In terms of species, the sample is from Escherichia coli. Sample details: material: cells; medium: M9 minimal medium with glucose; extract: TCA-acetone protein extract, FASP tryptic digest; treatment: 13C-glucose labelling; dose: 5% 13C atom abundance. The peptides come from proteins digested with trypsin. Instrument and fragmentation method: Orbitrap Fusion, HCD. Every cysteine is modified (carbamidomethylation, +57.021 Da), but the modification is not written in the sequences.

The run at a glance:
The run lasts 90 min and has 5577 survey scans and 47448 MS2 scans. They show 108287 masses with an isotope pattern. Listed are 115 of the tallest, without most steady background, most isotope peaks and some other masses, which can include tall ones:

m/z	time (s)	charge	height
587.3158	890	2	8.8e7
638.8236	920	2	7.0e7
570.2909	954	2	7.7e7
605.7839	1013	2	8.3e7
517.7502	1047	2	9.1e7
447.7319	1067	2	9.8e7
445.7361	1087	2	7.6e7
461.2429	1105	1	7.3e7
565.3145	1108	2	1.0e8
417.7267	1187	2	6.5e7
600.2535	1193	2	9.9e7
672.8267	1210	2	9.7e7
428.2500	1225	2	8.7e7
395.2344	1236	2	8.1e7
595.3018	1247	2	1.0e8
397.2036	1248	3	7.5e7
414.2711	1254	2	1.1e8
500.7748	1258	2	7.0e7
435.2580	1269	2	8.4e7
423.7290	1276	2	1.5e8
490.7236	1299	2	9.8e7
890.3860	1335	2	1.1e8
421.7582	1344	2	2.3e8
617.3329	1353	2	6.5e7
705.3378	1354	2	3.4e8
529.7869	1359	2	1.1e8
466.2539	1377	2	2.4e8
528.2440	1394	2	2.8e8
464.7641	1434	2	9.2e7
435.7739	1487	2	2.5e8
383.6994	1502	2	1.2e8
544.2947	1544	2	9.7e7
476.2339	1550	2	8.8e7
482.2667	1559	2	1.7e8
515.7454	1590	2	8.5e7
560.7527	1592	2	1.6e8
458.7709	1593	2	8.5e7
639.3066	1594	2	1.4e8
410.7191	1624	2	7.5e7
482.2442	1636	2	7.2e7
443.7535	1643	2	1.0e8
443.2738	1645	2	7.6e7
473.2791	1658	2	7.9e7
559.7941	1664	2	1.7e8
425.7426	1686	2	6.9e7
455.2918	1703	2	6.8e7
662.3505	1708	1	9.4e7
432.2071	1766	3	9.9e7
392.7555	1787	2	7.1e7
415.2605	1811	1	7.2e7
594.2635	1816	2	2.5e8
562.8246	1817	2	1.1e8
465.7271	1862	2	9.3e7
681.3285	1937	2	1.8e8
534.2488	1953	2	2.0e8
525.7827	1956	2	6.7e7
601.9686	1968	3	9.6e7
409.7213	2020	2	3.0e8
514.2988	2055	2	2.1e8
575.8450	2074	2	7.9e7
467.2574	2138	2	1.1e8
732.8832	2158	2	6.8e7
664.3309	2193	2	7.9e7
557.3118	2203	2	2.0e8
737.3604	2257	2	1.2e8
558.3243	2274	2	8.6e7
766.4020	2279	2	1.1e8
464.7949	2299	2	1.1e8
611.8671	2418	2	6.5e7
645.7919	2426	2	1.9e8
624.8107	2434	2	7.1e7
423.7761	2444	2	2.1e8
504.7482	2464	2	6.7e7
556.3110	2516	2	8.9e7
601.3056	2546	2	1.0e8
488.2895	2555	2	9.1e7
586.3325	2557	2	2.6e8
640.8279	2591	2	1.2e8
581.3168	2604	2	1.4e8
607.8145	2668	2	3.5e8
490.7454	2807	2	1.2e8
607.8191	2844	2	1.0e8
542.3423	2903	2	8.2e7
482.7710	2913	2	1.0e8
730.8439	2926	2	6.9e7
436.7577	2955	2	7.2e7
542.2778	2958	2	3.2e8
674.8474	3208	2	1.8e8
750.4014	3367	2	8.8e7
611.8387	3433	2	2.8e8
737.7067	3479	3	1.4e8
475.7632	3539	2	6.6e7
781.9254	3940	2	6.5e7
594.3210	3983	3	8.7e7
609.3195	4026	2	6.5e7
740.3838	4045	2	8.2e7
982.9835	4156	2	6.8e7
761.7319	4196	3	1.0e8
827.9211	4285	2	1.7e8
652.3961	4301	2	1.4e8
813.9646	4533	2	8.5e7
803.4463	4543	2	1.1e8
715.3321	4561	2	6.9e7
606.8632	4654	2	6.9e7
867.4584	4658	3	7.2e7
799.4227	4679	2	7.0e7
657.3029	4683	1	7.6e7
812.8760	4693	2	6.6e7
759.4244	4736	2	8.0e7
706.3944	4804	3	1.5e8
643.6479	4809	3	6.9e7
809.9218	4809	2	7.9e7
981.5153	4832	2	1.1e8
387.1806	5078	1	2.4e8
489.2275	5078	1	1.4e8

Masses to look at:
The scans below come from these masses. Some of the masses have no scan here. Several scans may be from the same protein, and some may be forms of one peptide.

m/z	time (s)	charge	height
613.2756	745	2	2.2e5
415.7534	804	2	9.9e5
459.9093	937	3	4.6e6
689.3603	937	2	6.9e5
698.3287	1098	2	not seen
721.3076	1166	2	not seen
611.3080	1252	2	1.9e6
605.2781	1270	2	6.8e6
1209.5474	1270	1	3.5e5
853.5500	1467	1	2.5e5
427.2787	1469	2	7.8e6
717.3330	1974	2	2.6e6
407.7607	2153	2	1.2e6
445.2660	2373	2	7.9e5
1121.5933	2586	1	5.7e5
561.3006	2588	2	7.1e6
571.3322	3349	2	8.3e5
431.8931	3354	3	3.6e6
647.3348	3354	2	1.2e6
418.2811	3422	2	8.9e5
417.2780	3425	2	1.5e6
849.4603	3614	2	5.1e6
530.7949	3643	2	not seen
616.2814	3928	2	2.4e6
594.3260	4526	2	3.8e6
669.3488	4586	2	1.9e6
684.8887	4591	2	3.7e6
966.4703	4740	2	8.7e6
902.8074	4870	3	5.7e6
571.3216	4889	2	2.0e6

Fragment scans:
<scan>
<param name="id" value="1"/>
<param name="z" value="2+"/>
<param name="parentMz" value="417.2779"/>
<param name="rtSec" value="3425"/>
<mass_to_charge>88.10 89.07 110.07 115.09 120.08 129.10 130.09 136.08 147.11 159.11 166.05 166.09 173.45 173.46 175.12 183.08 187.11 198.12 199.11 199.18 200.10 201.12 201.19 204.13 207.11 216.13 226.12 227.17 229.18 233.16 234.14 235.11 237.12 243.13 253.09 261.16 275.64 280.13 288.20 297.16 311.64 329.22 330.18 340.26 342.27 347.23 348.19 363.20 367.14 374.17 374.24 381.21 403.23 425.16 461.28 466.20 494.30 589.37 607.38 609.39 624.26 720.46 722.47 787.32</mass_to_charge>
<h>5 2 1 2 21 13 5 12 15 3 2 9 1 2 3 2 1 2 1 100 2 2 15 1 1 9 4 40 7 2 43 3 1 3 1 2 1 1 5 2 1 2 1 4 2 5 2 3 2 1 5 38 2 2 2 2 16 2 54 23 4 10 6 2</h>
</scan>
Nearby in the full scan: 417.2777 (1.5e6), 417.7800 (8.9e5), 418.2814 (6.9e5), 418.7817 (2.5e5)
Putative peptide: LLFILSK
Match probability: 0.50
Also possible: IIFLISK 0.50
I/L variants: identical fragment masses.
From: Putative 2,3-dihydroxypropane-1-sulfonate exporter (yihP, P32137)
Fragment ions (top candidate): 199.18 = a2, 607.38 = y5, 234.14 = y2, 227.17 = b2, 120.08 = imm. F, 147.11 = y1, 129.10 = y1-H2O, 720.46 = y6, 216.13 = y2-H2O, 130.09 = y1-NH3, 347.23 = y3, 374.24 = b3, 261.16 = internal LF, 329.22 = y3-H2O, 461.28 = internal FILS, 589.37 = y5-H2O, 201.12 = internal LS, 233.16 = internal LF-CO

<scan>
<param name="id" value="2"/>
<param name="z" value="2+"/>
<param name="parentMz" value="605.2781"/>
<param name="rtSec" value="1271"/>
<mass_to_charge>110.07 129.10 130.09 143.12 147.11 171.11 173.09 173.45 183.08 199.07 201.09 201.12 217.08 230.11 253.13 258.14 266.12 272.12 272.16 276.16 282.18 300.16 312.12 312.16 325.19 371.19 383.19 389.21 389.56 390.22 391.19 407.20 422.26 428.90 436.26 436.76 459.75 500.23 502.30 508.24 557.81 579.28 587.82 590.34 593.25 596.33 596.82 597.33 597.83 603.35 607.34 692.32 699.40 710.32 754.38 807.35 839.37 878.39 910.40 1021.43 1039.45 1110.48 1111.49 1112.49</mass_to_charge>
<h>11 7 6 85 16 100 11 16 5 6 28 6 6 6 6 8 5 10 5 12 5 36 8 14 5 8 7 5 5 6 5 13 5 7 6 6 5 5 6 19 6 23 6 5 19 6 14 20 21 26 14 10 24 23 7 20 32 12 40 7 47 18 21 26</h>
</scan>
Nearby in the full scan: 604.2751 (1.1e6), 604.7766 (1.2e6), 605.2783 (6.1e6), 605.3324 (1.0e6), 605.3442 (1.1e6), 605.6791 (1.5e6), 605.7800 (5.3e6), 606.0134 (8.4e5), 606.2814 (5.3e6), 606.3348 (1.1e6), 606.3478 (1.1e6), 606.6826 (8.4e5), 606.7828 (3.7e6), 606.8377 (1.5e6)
Putative peptide: VAEAEMATMEK
Match probability: 0.99
From: Leucine--tRNA ligase (leuS, P07813)
Fragment ions: 171.11 = b2, 143.12 = a2, 1039.45 = y9, 910.40 = y8, 300.16 = b3, 839.37 = y7, 201.09 = internal AE, 1112.49 = y10 2nd isotope, 710.32 = y6, 579.28 = y5, 1111.49 = y10 isotope, 508.24 = y4, 1110.48 = y10, 147.11 = y1, 407.20 = y3, 276.16 = y2, 173.09 = internal AT, 272.12 = internal AEA, 371.19 = b4, 258.14 = y2-H2O, 129.10 = y1-H2O, 1021.43 = y9-H2O, 130.09 = y1-NH3, 272.16 = a3, 500.23 = b5, 183.08 = internal AE-H2O

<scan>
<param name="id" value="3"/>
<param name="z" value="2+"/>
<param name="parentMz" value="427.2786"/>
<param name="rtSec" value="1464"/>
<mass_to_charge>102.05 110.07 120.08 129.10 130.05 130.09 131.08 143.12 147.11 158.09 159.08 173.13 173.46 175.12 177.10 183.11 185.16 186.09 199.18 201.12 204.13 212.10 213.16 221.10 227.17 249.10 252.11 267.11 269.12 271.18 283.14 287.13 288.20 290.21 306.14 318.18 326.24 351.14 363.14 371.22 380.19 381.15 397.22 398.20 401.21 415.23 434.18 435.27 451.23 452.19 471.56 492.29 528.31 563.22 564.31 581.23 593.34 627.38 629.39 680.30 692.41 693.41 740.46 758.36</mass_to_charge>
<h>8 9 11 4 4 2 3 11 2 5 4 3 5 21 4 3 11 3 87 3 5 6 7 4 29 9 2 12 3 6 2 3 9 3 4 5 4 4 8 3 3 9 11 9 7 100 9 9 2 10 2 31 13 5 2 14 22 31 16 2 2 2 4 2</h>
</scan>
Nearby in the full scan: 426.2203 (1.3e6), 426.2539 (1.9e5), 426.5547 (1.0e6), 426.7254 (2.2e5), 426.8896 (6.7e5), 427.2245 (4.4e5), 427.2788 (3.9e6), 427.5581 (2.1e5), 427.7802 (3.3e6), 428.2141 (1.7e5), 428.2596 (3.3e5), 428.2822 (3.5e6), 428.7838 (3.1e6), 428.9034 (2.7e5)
Putative peptide: IIVIPNGK
Match probability: 0.99
From: Small-conductance mechanosensitive channel (mscS, P0C0S2)
Fragment ions: 415.23 = y4, 199.18 = a2, 627.38 = y6, 227.17 = b2, 528.31 = y5, 397.22 = y4-H2O, 185.16 = internal IV-CO, 398.20 = y4-NH3, 213.16 = internal IV, 212.10 = internal PN, 318.18 = y3, 204.13 = y2, 740.46 = y7, 129.10 = y1-H2O, 326.24 = b3, 269.12 = internal PNG, 147.11 = y1, 130.09 = y1-NH3

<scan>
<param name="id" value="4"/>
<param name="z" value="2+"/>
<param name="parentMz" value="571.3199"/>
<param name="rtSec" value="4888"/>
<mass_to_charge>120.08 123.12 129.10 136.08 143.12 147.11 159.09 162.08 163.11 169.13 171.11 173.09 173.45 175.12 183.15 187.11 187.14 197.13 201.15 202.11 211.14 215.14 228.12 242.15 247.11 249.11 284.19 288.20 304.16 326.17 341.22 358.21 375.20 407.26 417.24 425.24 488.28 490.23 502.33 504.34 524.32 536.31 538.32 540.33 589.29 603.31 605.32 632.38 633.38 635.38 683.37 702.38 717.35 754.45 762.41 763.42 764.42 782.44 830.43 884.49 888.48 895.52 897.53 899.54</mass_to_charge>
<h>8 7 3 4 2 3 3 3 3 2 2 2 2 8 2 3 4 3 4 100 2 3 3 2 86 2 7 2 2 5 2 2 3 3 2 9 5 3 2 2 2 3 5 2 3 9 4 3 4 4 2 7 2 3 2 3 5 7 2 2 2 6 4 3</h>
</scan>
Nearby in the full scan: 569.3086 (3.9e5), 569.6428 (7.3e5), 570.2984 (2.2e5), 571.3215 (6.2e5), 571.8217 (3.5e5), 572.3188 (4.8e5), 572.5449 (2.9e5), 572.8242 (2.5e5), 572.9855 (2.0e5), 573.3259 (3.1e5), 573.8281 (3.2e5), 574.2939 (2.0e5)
Putative peptide: FPLPVEVIPM
Match probability: 0.98
From: Ribose-5-phosphate isomerase A (rpiA, P0A7Z2)
Fragment ions: 247.11 = y2, 425.24 = internal PVEV, 120.08 = imm. F, 782.44 = b7, 895.52 = b8, 538.32 = internal PVEVI, 326.17 = internal PVE, 536.31 = internal PLPVE, 407.26 = internal PLPV, 754.45 = a7, 683.37 = b6, 358.21 = b3

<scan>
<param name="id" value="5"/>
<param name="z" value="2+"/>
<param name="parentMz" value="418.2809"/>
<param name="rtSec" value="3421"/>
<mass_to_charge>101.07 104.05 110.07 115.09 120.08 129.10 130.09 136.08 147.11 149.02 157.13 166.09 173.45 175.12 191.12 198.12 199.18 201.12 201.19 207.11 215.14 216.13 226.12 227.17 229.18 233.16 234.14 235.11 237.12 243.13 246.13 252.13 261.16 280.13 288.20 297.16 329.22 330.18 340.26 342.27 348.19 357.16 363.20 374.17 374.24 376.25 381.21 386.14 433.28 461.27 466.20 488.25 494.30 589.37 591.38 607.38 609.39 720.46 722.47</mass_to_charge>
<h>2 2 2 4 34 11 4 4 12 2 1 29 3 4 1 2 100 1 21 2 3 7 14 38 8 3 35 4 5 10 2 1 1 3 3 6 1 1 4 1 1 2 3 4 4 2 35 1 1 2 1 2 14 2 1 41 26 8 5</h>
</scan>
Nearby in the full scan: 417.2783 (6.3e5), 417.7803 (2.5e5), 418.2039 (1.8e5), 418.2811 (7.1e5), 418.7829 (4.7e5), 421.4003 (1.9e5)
Putative peptide: LLFILSK via the M+2 peak
Match probability: 0.50
Also possible: IIFLISK via the M+2 peak 0.50
I/L variants: identical fragment masses.
From: Putative 2,3-dihydroxypropane-1-sulfonate exporter (yihP, P32137)
Fragment ions (top candidate): 199.18 = a2, 607.38 = y5, 227.17 = b2, 234.14 = y2, 120.08 = imm. F, 147.11 = y1, 129.10 = y1-H2O, 720.46 = y6, 216.13 = y2-H2O, 374.24 = b3, 130.09 = y1-NH3, 233.16 = internal LF-CO, 461.27 = internal FILS, 589.37 = y5-H2O, 261.16 = internal LF, 201.12 = internal LS

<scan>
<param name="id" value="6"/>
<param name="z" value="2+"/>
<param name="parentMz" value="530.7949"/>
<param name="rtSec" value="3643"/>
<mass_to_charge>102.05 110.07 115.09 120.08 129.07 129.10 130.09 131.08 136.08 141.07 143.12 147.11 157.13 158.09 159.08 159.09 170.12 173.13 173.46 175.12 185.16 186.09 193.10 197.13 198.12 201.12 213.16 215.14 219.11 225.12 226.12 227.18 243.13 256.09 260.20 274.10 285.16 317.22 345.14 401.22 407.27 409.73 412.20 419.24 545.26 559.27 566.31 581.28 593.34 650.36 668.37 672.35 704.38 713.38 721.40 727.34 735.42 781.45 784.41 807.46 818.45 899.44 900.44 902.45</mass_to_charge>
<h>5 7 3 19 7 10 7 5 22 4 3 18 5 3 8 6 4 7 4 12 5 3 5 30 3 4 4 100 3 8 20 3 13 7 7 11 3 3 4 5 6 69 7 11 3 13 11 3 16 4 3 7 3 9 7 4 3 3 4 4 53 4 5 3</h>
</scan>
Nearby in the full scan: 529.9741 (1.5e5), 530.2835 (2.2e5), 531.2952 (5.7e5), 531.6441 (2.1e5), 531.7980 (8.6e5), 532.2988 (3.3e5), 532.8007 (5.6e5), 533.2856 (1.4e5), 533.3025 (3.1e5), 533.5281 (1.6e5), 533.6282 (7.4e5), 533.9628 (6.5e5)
Putative peptide: EIPQWFIK
Match probability: 0.99
From: Leucine--tRNA ligase (leuS, P07813)
Fragment ions: 215.14 = a2, 409.73 = y6++, 818.45 = y6, 226.12 = internal PQ, 120.08 = imm. F, 147.11 = y1, 593.34 = y4, 243.13 = b2, 559.27 = internal PQWF, 129.10 = y1-H2O, 225.12 = b2-H2O, 130.09 = y1-NH3, 721.40 = y5, 260.20 = y2, 672.35 = internal PQWFI, 412.20 = internal PQW, 407.27 = y3, 159.09 = imm. W, 401.22 = y6-NH3++, 102.05 = a1, 198.12 = internal PQ-CO, 704.38 = y5-NH3

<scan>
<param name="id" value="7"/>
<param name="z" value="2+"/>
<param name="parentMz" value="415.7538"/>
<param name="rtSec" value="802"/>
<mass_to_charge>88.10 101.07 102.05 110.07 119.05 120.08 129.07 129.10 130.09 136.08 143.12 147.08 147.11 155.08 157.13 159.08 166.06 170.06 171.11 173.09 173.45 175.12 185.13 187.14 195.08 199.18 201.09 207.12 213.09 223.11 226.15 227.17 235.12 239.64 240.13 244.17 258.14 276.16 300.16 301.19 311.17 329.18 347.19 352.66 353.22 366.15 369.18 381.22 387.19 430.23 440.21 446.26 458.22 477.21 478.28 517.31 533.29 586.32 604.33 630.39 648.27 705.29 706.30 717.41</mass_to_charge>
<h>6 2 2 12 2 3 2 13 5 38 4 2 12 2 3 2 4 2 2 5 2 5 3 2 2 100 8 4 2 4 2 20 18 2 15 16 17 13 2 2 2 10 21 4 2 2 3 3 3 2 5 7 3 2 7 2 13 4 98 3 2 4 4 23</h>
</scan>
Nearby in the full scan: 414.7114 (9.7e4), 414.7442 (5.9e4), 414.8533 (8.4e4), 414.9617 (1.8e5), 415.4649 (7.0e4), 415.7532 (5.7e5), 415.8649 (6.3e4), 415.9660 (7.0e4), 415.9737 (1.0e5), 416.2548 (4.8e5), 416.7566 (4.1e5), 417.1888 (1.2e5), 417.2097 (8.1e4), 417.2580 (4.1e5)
Putative peptide: IIASVAEK
Match probability: 0.99
From: Ribose-5-phosphate isomerase A (rpiA, P0A7Z2)
Fragment ions: 199.18 = a2, 604.33 = y6, 717.41 = y7, 347.19 = y3, 227.17 = b2, 258.14 = y2-H2O, 533.29 = y5, 276.16 = y2, 129.10 = y1-H2O, 147.11 = y1, 329.18 = y3-H2O, 201.09 = internal AE, 446.26 = y4, 173.09 = internal AE-CO, 130.09 = y1-NH3, 586.32 = y6-H2O, 143.12 = internal VA-CO, 387.19 = internal SVAE, 157.13 = internal IA-CO, 185.13 = internal IA, 171.11 = internal VA, 159.08 = internal AS, 102.05 = imm. E, 300.16 = internal VAE

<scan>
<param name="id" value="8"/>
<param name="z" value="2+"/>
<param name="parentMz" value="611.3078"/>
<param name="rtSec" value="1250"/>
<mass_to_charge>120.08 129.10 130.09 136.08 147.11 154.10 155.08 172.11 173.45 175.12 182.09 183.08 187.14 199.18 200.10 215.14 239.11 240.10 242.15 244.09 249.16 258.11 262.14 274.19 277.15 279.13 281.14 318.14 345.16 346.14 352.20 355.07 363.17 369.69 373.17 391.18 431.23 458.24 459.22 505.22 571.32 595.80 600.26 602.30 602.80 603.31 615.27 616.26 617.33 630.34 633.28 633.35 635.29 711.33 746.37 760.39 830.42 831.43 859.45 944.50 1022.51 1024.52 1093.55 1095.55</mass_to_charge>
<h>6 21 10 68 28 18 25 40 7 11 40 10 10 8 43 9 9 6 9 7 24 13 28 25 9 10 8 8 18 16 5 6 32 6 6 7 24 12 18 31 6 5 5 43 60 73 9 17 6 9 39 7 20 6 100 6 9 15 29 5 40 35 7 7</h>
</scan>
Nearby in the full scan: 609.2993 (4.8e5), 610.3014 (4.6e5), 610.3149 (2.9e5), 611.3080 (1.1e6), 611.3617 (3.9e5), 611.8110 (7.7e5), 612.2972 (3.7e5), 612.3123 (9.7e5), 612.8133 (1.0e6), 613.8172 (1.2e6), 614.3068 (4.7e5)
Putative peptide: QAYILQNEDK
Match probability: 0.99
From: Aerobic glycerol-3-phosphate dehydrogenase (glpD, P13035)
Fragment ions: 746.37 = y6, 603.31 = parent-H2O++ 2nd isotope, 136.08 = imm. Y, 602.80 = parent-H2O++ isotope, 200.10 = b2, 602.30 = parent-H2O++, 1022.51 = y8, 182.09 = b2-H2O, 172.11 = a2, 633.28 = y5, 363.17 = b3, 505.22 = y4, 859.45 = y7, 147.11 = y1, 262.14 = y2, 249.16 = internal YI-CO, 129.10 = y1-H2O, 345.16 = b3-H2O, 459.22 = b4-NH3, 616.26 = y5-NH3, 346.14 = b3-NH3, 458.24 = b4-H2O, 130.09 = y1-NH3, 183.08 = b2-NH3, 615.27 = y5-H2O, 242.15 = internal LQ, 277.15 = internal YI, 1093.55 = y9, 244.09 = internal NE, 391.18 = y3, 373.17 = y3-H2O, 571.32 = b5-H2O

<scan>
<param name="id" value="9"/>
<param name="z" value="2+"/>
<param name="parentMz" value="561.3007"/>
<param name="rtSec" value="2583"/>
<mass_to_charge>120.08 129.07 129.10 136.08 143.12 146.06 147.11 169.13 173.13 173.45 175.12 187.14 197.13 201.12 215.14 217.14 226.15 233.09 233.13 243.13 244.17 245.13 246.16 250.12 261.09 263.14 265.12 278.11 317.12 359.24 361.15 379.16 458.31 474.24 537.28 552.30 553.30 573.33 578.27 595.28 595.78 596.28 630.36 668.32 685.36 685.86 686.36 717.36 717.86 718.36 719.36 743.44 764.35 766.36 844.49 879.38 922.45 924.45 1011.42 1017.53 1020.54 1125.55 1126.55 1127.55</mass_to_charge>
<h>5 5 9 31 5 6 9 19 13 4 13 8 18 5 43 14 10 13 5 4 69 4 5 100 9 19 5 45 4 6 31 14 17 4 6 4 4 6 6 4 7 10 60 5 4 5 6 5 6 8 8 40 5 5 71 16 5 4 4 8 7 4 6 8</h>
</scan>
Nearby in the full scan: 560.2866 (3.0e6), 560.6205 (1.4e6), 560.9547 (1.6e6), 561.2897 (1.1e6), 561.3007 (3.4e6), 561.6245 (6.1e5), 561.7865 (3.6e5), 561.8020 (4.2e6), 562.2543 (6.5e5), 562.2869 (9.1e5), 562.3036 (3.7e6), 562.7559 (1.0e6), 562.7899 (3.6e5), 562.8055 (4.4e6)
Putative peptide: NYTIGDVIAR
Match probability: 0.99
From: Leucine--tRNA ligase (leuS, P07813)
Fragment ions: 250.12 = a2, 844.49 = y8, 630.36 = y6, 278.11 = b2, 215.14 = internal TI, 743.44 = y7, 136.08 = imm. Y, 361.15 = b3-H2O, 197.13 = internal TI-H2O, 458.31 = y4, 379.16 = b3, 175.12 = y1, 261.09 = b2-NH3, 187.14 = internal TI-CO, 573.33 = y5, 359.24 = y3, 246.16 = y2, 265.12 = internal YT, 474.24 = b4-H2O, 552.30 = parent-H2O++

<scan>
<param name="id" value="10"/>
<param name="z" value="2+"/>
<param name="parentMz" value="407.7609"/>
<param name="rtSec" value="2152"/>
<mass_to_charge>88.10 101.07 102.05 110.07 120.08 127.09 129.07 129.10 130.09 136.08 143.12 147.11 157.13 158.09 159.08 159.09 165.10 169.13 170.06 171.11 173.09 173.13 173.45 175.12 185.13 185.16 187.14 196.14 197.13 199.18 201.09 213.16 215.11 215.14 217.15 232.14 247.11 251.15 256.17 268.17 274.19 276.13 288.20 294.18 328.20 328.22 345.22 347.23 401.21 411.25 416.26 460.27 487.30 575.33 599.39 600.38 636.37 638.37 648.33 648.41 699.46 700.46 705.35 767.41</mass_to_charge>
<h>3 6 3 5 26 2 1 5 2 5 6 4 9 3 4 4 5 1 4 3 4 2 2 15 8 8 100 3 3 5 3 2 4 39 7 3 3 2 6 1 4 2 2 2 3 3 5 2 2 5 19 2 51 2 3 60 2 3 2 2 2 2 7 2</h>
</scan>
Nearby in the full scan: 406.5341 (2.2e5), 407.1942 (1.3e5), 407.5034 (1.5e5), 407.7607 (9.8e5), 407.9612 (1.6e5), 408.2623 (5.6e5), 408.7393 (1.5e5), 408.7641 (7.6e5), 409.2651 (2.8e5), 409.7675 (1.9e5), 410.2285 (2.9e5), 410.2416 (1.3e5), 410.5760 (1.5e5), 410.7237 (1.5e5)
Putative peptide: TLIAALGR
Match probability: 0.99
From: Small-conductance mechanosensitive channel (mscS, P0C0S2)
Fragment ions: 187.14 = a2, 600.38 = y6, 487.30 = y5, 215.14 = b2, 416.26 = y4, 175.12 = y1, 157.13 = internal IA-CO, 185.13 = internal IA, 256.17 = internal IAA, 143.12 = internal LG-CO, 345.22 = y3, 215.11 = y2-NH3, 197.13 = b2-H2O, 232.14 = y2, 328.20 = y3-NH3, 158.09 = y1-NH3, 328.22 = b3, 171.11 = internal LG

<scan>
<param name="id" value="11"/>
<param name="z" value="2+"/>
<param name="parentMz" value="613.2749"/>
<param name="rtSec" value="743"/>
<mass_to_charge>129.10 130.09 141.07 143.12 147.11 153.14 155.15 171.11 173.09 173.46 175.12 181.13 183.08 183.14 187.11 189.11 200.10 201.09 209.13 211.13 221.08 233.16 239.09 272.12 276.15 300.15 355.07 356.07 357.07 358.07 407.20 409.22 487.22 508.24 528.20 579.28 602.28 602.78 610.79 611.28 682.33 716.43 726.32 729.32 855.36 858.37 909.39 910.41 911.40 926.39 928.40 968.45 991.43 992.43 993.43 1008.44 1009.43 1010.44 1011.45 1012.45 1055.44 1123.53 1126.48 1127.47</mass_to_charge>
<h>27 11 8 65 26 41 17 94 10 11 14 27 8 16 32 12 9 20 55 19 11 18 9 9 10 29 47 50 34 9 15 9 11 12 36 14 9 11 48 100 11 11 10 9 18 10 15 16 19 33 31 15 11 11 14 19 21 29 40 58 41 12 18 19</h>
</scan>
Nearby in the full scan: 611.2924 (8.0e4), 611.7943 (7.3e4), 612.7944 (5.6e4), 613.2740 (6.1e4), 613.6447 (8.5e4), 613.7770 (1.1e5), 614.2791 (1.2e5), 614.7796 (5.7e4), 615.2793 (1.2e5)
Compared with scan 2, this peptide measures about 15.99 Da heavier. Recurring here: that scan's b2, b3, y1, y2, y3, y4 and y5. Shifted by that mass: that scan's y6 to 726.32, y7 to 855.36, y8 to 926.39, y9 to 1055.44, y10 to 1126.48.
Putative peptide: VAEAEM(ox)ATMEK
Match probability: 0.99
From: Leucine--tRNA ligase (leuS, P07813)
Fragment ions: 171.11 = b2, 143.12 = a2, 1055.44 = y9, 926.39 = y8, 300.15 = b3, 129.10 = y1-H2O, 147.11 = y1, 1127.47 = y10 isotope, 855.36 = y7, 1126.48 = y10, 407.20 = y3, 579.28 = y5, 508.24 = y4, 130.09 = y1-NH3, 726.32 = y6, 276.15 = y2, 272.12 = internal AEA

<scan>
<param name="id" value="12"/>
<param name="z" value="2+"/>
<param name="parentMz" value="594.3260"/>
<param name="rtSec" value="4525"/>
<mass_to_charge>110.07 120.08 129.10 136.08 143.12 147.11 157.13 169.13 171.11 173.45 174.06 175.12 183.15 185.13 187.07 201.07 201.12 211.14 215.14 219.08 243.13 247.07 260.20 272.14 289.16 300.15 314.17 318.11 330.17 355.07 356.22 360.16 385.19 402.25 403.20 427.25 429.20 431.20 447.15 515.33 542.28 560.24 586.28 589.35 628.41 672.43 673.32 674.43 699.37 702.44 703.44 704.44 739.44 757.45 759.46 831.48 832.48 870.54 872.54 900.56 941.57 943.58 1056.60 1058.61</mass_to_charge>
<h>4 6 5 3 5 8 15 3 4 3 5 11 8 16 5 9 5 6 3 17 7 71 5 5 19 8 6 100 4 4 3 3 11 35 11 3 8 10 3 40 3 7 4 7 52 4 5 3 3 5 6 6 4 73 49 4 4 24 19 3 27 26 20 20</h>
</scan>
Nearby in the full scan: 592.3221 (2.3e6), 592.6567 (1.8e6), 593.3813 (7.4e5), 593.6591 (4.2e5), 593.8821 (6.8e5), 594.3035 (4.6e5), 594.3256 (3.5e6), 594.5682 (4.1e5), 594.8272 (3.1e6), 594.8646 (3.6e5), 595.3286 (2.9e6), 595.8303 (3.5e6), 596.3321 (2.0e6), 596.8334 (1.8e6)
Putative peptide: MDALELLINR
Match probability: 0.99
From: Putative NAD(P)H nitroreductase YdjA (ydjA, P0ACY2)
Fragment ions: 318.11 = b3, 757.45 = y6, 247.07 = b2, 628.41 = y5, 515.33 = y4, 402.25 = y3, 941.57 = y8, 870.54 = y7, 1056.60 = y9, 289.16 = y2, 219.08 = a2, 185.13 = internal AL, 157.13 = internal AL-CO, 403.20 = a4, 175.12 = y1, 431.20 = b4, 429.20 = internal DALE, 300.15 = internal DAL, 243.13 = internal LE, 560.24 = b5, 314.17 = internal ALE, 187.07 = internal DA, 673.32 = b6, 272.14 = y2-NH3, 739.44 = y6-H2O, 215.14 = internal LE-CO, 356.22 = internal LEL, 427.25 = internal ALEL

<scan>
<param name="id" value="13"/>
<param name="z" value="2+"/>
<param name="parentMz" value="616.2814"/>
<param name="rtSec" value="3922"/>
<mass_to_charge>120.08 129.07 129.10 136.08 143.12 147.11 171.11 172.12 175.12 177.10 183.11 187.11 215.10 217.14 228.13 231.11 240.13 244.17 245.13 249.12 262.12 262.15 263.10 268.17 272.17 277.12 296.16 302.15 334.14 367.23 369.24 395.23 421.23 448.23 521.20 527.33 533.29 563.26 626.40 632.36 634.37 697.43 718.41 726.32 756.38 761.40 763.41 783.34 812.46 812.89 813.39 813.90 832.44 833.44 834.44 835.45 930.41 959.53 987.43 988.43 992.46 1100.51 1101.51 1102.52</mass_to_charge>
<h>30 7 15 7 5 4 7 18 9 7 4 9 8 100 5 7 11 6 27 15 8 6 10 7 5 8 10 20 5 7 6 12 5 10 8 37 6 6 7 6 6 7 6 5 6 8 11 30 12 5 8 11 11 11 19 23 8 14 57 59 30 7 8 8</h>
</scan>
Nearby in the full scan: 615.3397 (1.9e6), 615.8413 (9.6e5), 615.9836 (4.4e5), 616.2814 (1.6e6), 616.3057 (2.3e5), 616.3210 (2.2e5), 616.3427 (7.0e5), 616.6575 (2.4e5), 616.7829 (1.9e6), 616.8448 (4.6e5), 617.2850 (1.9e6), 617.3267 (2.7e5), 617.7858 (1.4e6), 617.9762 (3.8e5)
Putative peptide: MLGFGYDWSR
Match probability: 0.99
From: Leucine--tRNA ligase (leuS, P07813)
Fragment ions: 217.14 = a2, 988.43 = y8 isotope, 987.43 = y8, 783.34 = y6, 120.08 = imm. F, 245.13 = b2, 302.15 = b3, 448.23 = y3, 175.12 = y1, 262.12 = internal GFG, 1102.52 = y9 2nd isotope, 1101.51 = y9 isotope, 930.41 = y7, 1100.51 = y9, 136.08 = imm. Y, 563.26 = y4, 262.15 = y2, 726.32 = y5

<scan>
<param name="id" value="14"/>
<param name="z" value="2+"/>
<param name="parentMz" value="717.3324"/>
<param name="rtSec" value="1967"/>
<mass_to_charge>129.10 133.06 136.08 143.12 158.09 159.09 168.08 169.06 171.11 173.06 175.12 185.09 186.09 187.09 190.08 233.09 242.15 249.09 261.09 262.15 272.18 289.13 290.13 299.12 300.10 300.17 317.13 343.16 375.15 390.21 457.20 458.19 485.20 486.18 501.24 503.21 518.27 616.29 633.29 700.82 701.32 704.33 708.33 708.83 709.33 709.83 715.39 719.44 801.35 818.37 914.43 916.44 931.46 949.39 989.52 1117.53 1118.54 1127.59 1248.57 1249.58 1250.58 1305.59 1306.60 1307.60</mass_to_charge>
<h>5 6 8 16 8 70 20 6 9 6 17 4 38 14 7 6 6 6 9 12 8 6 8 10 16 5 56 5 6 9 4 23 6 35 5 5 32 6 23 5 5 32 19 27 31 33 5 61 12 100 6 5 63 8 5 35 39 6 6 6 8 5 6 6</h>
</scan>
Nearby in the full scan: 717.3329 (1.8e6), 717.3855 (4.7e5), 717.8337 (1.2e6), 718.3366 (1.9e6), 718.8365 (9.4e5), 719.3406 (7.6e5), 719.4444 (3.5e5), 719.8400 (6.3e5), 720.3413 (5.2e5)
Putative peptide: QGMWLNADQQSR
Match probability: 0.99
From: Aerobic glycerol-3-phosphate dehydrogenase (glpD, P13035)
Fragment ions: 818.37 = y7, 159.09 = imm. W, 931.46 = y8, 317.13 = b3, 1118.54 = y9 isotope, 186.09 = b2, 1117.53 = y9, 486.18 = b4-NH3, 709.83 = parent-H2O++ 3rd isotope, 518.27 = y4, 704.33 = y6, 709.33 = parent-H2O++ 2nd isotope, 708.83 = parent-H2O++ isotope, 633.29 = y5, 168.08 = b2-H2O, 708.33 = parent-H2O++, 175.12 = y1, 300.10 = b3-NH3, 801.35 = y7-NH3, 262.15 = y2, 299.12 = b3-H2O, 390.21 = y3, 272.18 = internal WL-CO, 1250.58 = y10 2nd isotope, 158.09 = a2, 616.29 = b5, 1307.60 = y11 2nd isotope, 485.20 = b4-H2O, 1249.58 = y10 isotope, 169.06 = b2-NH3, 1248.57 = y10, 375.15 = internal GMW, 1306.60 = y11 isotope, 914.43 = y8-NH3, 289.13 = a3, 300.17 = internal WL, 503.21 = b4, 501.24 = y4-NH3, 1305.59 = y11

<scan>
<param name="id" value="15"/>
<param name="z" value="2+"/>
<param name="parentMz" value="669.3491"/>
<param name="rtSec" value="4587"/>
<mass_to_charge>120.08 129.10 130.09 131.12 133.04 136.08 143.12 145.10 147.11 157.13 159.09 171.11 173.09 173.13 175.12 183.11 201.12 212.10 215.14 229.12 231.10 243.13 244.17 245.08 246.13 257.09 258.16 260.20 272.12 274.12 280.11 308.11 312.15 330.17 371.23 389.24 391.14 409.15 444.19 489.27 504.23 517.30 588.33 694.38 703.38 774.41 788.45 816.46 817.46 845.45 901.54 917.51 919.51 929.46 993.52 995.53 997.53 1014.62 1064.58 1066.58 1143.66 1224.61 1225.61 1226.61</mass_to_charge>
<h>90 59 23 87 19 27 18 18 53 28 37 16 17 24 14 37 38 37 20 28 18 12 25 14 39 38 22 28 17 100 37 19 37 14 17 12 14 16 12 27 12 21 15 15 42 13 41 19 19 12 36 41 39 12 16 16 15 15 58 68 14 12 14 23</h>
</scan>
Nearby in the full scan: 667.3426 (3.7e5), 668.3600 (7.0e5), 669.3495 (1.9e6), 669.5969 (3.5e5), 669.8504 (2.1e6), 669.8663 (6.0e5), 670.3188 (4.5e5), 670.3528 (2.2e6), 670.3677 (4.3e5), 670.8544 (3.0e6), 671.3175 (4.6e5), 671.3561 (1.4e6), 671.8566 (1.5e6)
Putative peptide: ICFTLWQELK
Match probability: 0.99
From: Leucine--tRNA ligase (leuS, P07813)
Fragment ions: 274.12 = b2, 120.08 = imm. F, 129.10 = y1-H2O, 1064.58 = y8, 147.11 = y1, 703.38 = y5, 917.51 = y7, 246.13 = a2, 159.09 = imm. W, 260.20 = y2, 130.09 = y1-NH3, 517.30 = y4, 817.46 = y6 isotope, 133.04 = imm. C(cam), 816.46 = y6, 371.23 = y3-H2O, 409.15 = internal CFT, 391.14 = internal CFT-H2O, 1225.61 = y9 isotope, 389.24 = y3, 444.19 = internal WQE, 504.23 = b4-H2O, 1224.61 = y9

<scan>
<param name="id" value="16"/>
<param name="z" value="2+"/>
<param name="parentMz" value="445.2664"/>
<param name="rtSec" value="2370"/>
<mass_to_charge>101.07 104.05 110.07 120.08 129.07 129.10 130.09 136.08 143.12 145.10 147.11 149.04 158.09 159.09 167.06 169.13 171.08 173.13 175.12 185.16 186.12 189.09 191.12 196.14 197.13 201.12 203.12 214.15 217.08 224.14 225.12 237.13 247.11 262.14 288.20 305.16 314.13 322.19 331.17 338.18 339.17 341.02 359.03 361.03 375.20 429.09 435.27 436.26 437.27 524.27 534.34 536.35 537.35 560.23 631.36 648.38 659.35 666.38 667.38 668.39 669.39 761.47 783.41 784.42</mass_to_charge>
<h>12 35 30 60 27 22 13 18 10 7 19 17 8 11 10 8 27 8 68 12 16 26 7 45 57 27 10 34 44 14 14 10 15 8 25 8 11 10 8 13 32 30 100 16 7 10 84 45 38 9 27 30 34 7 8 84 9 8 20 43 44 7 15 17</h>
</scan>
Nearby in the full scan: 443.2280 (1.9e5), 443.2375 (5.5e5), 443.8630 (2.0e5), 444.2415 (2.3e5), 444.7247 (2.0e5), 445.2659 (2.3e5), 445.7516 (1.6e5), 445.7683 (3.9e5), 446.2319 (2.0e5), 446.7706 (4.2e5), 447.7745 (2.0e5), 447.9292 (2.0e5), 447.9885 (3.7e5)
Putative peptide: QINVFLR
Match probability: 0.99
From: Hydroxyacylglutathione hydrolase (gloB, P0AC85)
Fragment ions: 648.38 = y5, 435.27 = y3, 175.12 = y1, 120.08 = imm. F, 436.26 = parent-H2O++, 214.15 = a2, 339.17 = b3-NH3, 534.34 = y4, 288.20 = y2, 224.14 = b2-H2O, 225.12 = b2-NH3, 338.18 = b3-H2O, 101.07 = a1, 631.36 = y5-NH3, 158.09 = y1-NH3, 761.47 = y6

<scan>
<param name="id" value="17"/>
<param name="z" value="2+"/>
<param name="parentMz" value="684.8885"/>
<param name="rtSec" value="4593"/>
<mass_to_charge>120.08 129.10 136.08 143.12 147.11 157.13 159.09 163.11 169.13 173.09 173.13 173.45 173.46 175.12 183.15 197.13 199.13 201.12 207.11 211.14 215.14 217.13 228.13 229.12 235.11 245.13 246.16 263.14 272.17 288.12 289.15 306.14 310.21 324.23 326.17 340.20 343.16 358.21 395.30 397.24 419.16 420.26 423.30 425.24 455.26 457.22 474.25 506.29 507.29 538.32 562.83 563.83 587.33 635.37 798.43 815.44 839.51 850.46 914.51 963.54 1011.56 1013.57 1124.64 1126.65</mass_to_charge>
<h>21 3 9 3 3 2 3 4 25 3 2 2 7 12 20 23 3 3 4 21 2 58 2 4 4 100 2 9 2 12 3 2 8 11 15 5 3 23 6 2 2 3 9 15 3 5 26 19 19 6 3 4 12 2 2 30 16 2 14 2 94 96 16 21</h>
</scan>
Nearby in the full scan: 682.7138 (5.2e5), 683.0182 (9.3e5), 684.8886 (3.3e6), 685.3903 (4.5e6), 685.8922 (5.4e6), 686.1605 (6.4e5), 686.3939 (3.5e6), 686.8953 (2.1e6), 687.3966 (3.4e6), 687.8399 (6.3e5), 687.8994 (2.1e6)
Putative peptide: FPLPVEVIPMAR
Match probability: 0.99
From: Ribose-5-phosphate isomerase A (rpiA, P0A7Z2)
Fragment ions: 245.13 = b2, 1011.56 = y9, 217.13 = a2, 815.44 = y7, 474.25 = y4, 169.13 = internal PV-CO, 197.13 = internal PV, 358.21 = b3, 120.08 = imm. F, 211.14 = internal PL, 183.15 = internal PL-CO, 506.29 = y9++, 1124.64 = y10, 326.17 = internal PVE, 425.24 = internal PVEV, 914.51 = y8, 587.33 = y5, 175.12 = y1, 310.21 = internal LPV, 538.32 = internal PVEVI, 457.22 = y4-NH3, 340.20 = b3-H2O, 229.12 = internal VE, 201.12 = internal VE-CO, 455.26 = b4, 562.83 = y10++, 246.16 = y2, 635.37 = internal PLPVEV

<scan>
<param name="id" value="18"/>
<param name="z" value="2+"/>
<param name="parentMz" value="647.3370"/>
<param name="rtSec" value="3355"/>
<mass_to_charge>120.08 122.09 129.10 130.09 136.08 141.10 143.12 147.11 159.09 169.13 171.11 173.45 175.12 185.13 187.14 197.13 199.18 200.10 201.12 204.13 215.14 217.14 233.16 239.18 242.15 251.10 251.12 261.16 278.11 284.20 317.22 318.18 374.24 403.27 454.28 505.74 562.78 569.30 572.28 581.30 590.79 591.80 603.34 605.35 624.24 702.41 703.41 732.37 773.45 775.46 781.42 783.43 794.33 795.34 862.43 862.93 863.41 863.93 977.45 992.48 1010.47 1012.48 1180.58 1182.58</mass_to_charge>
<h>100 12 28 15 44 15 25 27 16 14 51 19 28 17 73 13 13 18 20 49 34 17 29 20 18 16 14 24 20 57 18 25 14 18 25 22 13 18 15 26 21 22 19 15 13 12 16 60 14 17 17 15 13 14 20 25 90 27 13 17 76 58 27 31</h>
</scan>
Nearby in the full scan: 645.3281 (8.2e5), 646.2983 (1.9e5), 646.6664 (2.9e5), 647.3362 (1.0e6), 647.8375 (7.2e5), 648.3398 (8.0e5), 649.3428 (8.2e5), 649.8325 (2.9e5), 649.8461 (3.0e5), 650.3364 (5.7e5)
Putative peptide: IGLFMYDHLGK
Match probability: 0.99
From: Aerobic glycerol-3-phosphate dehydrogenase (glpD, P13035)
Fragment ions: 120.08 = imm. F, 863.41 = y7, 1010.47 = y8, 732.37 = y6, 284.20 = b3, 171.11 = b2, 204.13 = y2, 136.08 = imm. Y, 233.16 = internal LF-CO, 129.10 = y1-H2O, 147.11 = y1, 1180.58 = y10, 143.12 = a2, 318.18 = internal GLF, 454.28 = y4, 261.16 = internal LF, 505.74 = y8++, 590.79 = y10++, 317.22 = y3, 569.30 = y5, 130.09 = y1-NH3, 977.45 = b8

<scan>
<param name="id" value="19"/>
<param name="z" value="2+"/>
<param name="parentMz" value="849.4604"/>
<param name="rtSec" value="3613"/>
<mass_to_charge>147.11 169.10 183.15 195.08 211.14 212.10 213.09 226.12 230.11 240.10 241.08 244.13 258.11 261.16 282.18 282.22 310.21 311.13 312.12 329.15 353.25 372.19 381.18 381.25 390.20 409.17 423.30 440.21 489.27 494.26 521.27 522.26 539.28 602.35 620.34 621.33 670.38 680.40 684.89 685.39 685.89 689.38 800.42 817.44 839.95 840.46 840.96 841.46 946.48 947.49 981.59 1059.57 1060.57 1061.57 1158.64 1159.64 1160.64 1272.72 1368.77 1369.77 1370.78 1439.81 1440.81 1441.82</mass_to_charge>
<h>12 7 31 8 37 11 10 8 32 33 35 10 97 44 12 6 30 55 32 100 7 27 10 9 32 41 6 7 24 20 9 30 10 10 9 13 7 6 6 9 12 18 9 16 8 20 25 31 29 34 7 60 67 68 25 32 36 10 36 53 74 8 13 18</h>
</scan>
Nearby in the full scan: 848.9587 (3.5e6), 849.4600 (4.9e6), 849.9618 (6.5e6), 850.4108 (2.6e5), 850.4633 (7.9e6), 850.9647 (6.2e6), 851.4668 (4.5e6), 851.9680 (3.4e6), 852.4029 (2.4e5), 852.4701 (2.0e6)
Putative peptide: unassigned

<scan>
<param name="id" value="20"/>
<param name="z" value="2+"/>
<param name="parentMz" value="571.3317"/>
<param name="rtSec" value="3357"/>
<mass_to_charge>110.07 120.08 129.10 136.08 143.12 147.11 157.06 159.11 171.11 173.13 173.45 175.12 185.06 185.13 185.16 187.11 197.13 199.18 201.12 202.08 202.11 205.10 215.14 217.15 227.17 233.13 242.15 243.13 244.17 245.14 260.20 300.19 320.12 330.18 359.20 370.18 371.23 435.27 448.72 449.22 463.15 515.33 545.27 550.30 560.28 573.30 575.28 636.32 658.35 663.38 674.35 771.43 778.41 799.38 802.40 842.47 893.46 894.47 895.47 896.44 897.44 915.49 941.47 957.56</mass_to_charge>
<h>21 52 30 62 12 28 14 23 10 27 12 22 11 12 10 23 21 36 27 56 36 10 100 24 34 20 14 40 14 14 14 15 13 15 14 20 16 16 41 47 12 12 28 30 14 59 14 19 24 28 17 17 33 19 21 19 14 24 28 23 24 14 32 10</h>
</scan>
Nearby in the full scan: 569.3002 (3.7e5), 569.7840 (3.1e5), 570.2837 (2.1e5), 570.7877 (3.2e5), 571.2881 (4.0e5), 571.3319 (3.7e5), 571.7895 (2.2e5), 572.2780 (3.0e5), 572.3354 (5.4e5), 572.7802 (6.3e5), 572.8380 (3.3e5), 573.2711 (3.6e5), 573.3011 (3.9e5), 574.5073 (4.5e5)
Putative peptide: SVIALLADSPR
Match probability: 0.90
From: Cyclic di-GMP-binding protein (bcsB, Q8X5L8)
Fragment ions: 545.27 = y5, 658.35 = y6, 187.11 = b2, 159.11 = a2, 175.12 = y1, 842.47 = y8, 771.43 = y7, 371.23 = b4, 300.19 = b3, 359.20 = y3

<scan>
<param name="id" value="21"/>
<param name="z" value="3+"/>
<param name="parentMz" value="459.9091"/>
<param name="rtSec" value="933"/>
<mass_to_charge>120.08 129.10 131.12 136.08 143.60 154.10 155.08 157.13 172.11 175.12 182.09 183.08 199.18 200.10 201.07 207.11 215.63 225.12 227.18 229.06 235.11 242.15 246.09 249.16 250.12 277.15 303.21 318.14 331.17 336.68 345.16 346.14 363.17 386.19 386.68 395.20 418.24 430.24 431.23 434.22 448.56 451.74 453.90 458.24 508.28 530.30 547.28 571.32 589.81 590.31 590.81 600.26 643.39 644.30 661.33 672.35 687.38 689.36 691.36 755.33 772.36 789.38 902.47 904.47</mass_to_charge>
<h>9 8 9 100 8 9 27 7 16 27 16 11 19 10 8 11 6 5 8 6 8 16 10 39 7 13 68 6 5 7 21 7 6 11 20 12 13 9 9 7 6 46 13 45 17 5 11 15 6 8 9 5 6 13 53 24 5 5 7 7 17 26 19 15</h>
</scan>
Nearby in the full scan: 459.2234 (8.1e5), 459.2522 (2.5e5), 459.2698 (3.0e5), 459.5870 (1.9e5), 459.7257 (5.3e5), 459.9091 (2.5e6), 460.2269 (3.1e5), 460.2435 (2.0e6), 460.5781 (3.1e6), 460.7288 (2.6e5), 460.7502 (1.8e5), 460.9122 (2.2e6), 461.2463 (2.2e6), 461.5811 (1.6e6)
Relative to scan 8, the neutral mass is about 156.10 Da heavier. Recurring here: scan 8's b2 and b3. Shifted by that mass: scan 8's y1 to 303.21 (y2 here), y2 to 418.24 (y3 here), y3 to 547.28 (y4 here), y4 to 661.33 (y5 here), y5 to 789.38 (y6 here).
Putative peptide: QAYILQNEDKR
Match probability: 0.99
From: Aerobic glycerol-3-phosphate dehydrogenase (glpD, P13035)
Fragment ions: 136.08 = imm. Y, 303.21 = y2, 661.33 = y5, 451.74 = y7++, 458.24 = b4-H2O, 249.16 = internal YI-CO, 175.12 = y1, 789.38 = y6, 345.16 = b3-H2O, 386.68 = y6-NH3++, 199.18 = internal IL-CO, 902.47 = y7, 508.28 = y8++, 772.36 = y6-NH3, 172.11 = a2, 242.15 = internal LQ, 182.09 = b2-H2O, 571.32 = b5-H2O, 418.24 = y3, 453.90 = parent-H2O+++, 644.30 = y5-NH3, 277.15 = internal YI, 395.20 = y6++, 547.28 = y4, 207.11 = internal AY-CO, 183.08 = b2-NH3, 386.19 = y6-H2O++, 200.10 = b2, 590.81 = y9++ 2nd isotope, 590.31 = y9++ isotope, 143.60 = y2-NH3++, 235.11 = internal AY, 227.18 = internal IL, 346.14 = b3-NH3, 589.81 = y9++, 363.17 = b3, 689.36 = parent++, 331.17 = y5++

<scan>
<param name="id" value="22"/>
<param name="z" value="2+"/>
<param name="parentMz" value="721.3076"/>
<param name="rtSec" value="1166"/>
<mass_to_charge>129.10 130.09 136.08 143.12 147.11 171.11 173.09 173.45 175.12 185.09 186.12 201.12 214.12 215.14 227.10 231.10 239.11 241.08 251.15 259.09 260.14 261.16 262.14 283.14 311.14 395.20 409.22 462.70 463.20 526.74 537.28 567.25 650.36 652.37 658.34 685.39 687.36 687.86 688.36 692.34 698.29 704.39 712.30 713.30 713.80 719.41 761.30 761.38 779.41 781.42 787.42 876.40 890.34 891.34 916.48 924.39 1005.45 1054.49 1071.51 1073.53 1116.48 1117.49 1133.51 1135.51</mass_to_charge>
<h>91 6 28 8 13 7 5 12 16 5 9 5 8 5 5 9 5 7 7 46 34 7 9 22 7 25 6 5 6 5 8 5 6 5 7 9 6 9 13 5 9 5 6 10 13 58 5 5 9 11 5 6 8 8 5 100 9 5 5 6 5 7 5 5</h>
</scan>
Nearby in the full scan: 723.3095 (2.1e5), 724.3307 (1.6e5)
Putative peptide: EEMKPEMGDYGR
Match probability: 0.99
From: Uncharacterized oxidoreductase YhhX (yhhX, P46853)
Fragment ions: 924.39 = y8, 259.09 = b2, 136.08 = imm. Y, 395.20 = y3, 175.12 = y1, 231.10 = a2, 698.29 = y6, 241.08 = b2-H2O, 712.30 = parent-H2O++, 567.25 = y5, 462.70 = y8++, 526.74 = y9++

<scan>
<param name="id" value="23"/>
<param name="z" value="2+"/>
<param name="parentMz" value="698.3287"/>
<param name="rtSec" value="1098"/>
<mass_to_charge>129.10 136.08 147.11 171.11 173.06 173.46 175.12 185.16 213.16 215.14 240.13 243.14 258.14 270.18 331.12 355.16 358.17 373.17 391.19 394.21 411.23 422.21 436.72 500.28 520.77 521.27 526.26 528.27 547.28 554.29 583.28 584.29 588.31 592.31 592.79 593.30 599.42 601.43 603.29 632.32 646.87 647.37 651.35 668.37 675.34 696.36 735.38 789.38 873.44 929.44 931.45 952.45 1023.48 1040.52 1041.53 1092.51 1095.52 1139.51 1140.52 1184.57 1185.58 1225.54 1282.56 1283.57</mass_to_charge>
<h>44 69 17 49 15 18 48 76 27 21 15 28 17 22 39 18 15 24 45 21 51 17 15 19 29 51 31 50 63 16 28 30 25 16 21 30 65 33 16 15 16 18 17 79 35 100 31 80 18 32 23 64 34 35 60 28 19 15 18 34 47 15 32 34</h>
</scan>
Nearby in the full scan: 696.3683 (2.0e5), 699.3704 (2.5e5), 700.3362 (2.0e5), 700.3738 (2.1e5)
Putative peptide: IGSDAYNQGVSER
Match probability: 0.75
Also possible: something unlisted 0.25
Fragment ions: 789.38 = y7, 136.08 = imm. Y, 952.45 = y8, 547.28 = y5, 171.11 = b2, 175.12 = y1, 391.19 = y3, 331.12 = internal GSDA, 675.34 = y6, 1023.48 = y9, 1283.57 = y12 isotope, 1282.56 = y12, 373.17 = b4, 355.16 = b4-H2O, 258.14 = b3, 1225.54 = y11, 240.13 = b3-H2O

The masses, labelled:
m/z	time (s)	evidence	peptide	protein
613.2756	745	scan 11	VAEAEM(ox)ATMEK	leuS
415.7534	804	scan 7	IIASVAEK	rpiA
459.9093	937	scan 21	QAYILQNEDKR	glpD
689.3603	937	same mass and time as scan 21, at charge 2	QAYILQNEDKR	glpD
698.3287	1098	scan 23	IGSDAYNQGVSER (uncertain)	-
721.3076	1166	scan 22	EEMKPEMGDYGR	yhhX
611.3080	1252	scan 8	QAYILQNEDK	glpD
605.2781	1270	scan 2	VAEAEMATMEK	leuS
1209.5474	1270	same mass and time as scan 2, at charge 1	VAEAEMATMEK	leuS
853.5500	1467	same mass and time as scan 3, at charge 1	IIVIPNGK	mscS
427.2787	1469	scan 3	IIVIPNGK	mscS
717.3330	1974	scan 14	QGMWLNADQQSR	glpD
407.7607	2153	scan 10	TLIAALGR	mscS
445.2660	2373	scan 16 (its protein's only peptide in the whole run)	QINVFLR	gloB (rests on one peptide)
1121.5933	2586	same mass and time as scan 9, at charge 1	NYTIGDVIAR	leuS
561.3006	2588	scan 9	NYTIGDVIAR	leuS
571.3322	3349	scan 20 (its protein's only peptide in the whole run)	SVIALLADSPR	bcsB (rests on one peptide)
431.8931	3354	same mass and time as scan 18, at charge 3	IGLFMYDHLGK	glpD
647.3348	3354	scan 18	IGLFMYDHLGK	glpD
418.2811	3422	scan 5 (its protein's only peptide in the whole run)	LLFILSK via the M+2 peak (I or L uncertain)	yihP (rests on one peptide)
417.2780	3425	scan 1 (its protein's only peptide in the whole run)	LLFILSK (I or L uncertain)	yihP (rests on one peptide)
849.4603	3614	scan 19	not assigned	-
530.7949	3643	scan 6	EIPQWFIK	leuS
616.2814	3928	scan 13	MLGFGYDWSR	leuS
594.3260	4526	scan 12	MDALELLINR	ydjA
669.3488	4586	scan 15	ICFTLWQELK	leuS
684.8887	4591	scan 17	FPLPVEVIPMAR	rpiA
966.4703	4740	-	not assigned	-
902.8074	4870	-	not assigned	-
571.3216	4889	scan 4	FPLPVEVIPM	rpiA

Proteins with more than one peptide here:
- Scans 2, 6, 9, 11, 13 and 15: 5 peptides of Leucine--tRNA ligase (leuS, P07813). These scans cover residues 55-64, 114-123, 187-194, 290-300 and 768-777 of its 860 residues.
- Scans 3 and 10: 2 peptides of Small-conductance mechanosensitive channel (mscS, P0C0S2). These scans cover residues 81-88 and 162-169 of its 286 residues.
- Scans 4, 7 and 17: 3 peptides of Ribose-5-phosphate isomerase A (rpiA, P0A7Z2). These scans cover residues 105-112 and 129-140 of its 219 residues.
- Scans 8, 14, 18 and 21: 4 peptides of Aerobic glycerol-3-phosphate dehydrogenase (glpD, P13035). These scans cover residues 103-113, 244-254 and 473-484 of its 501 residues.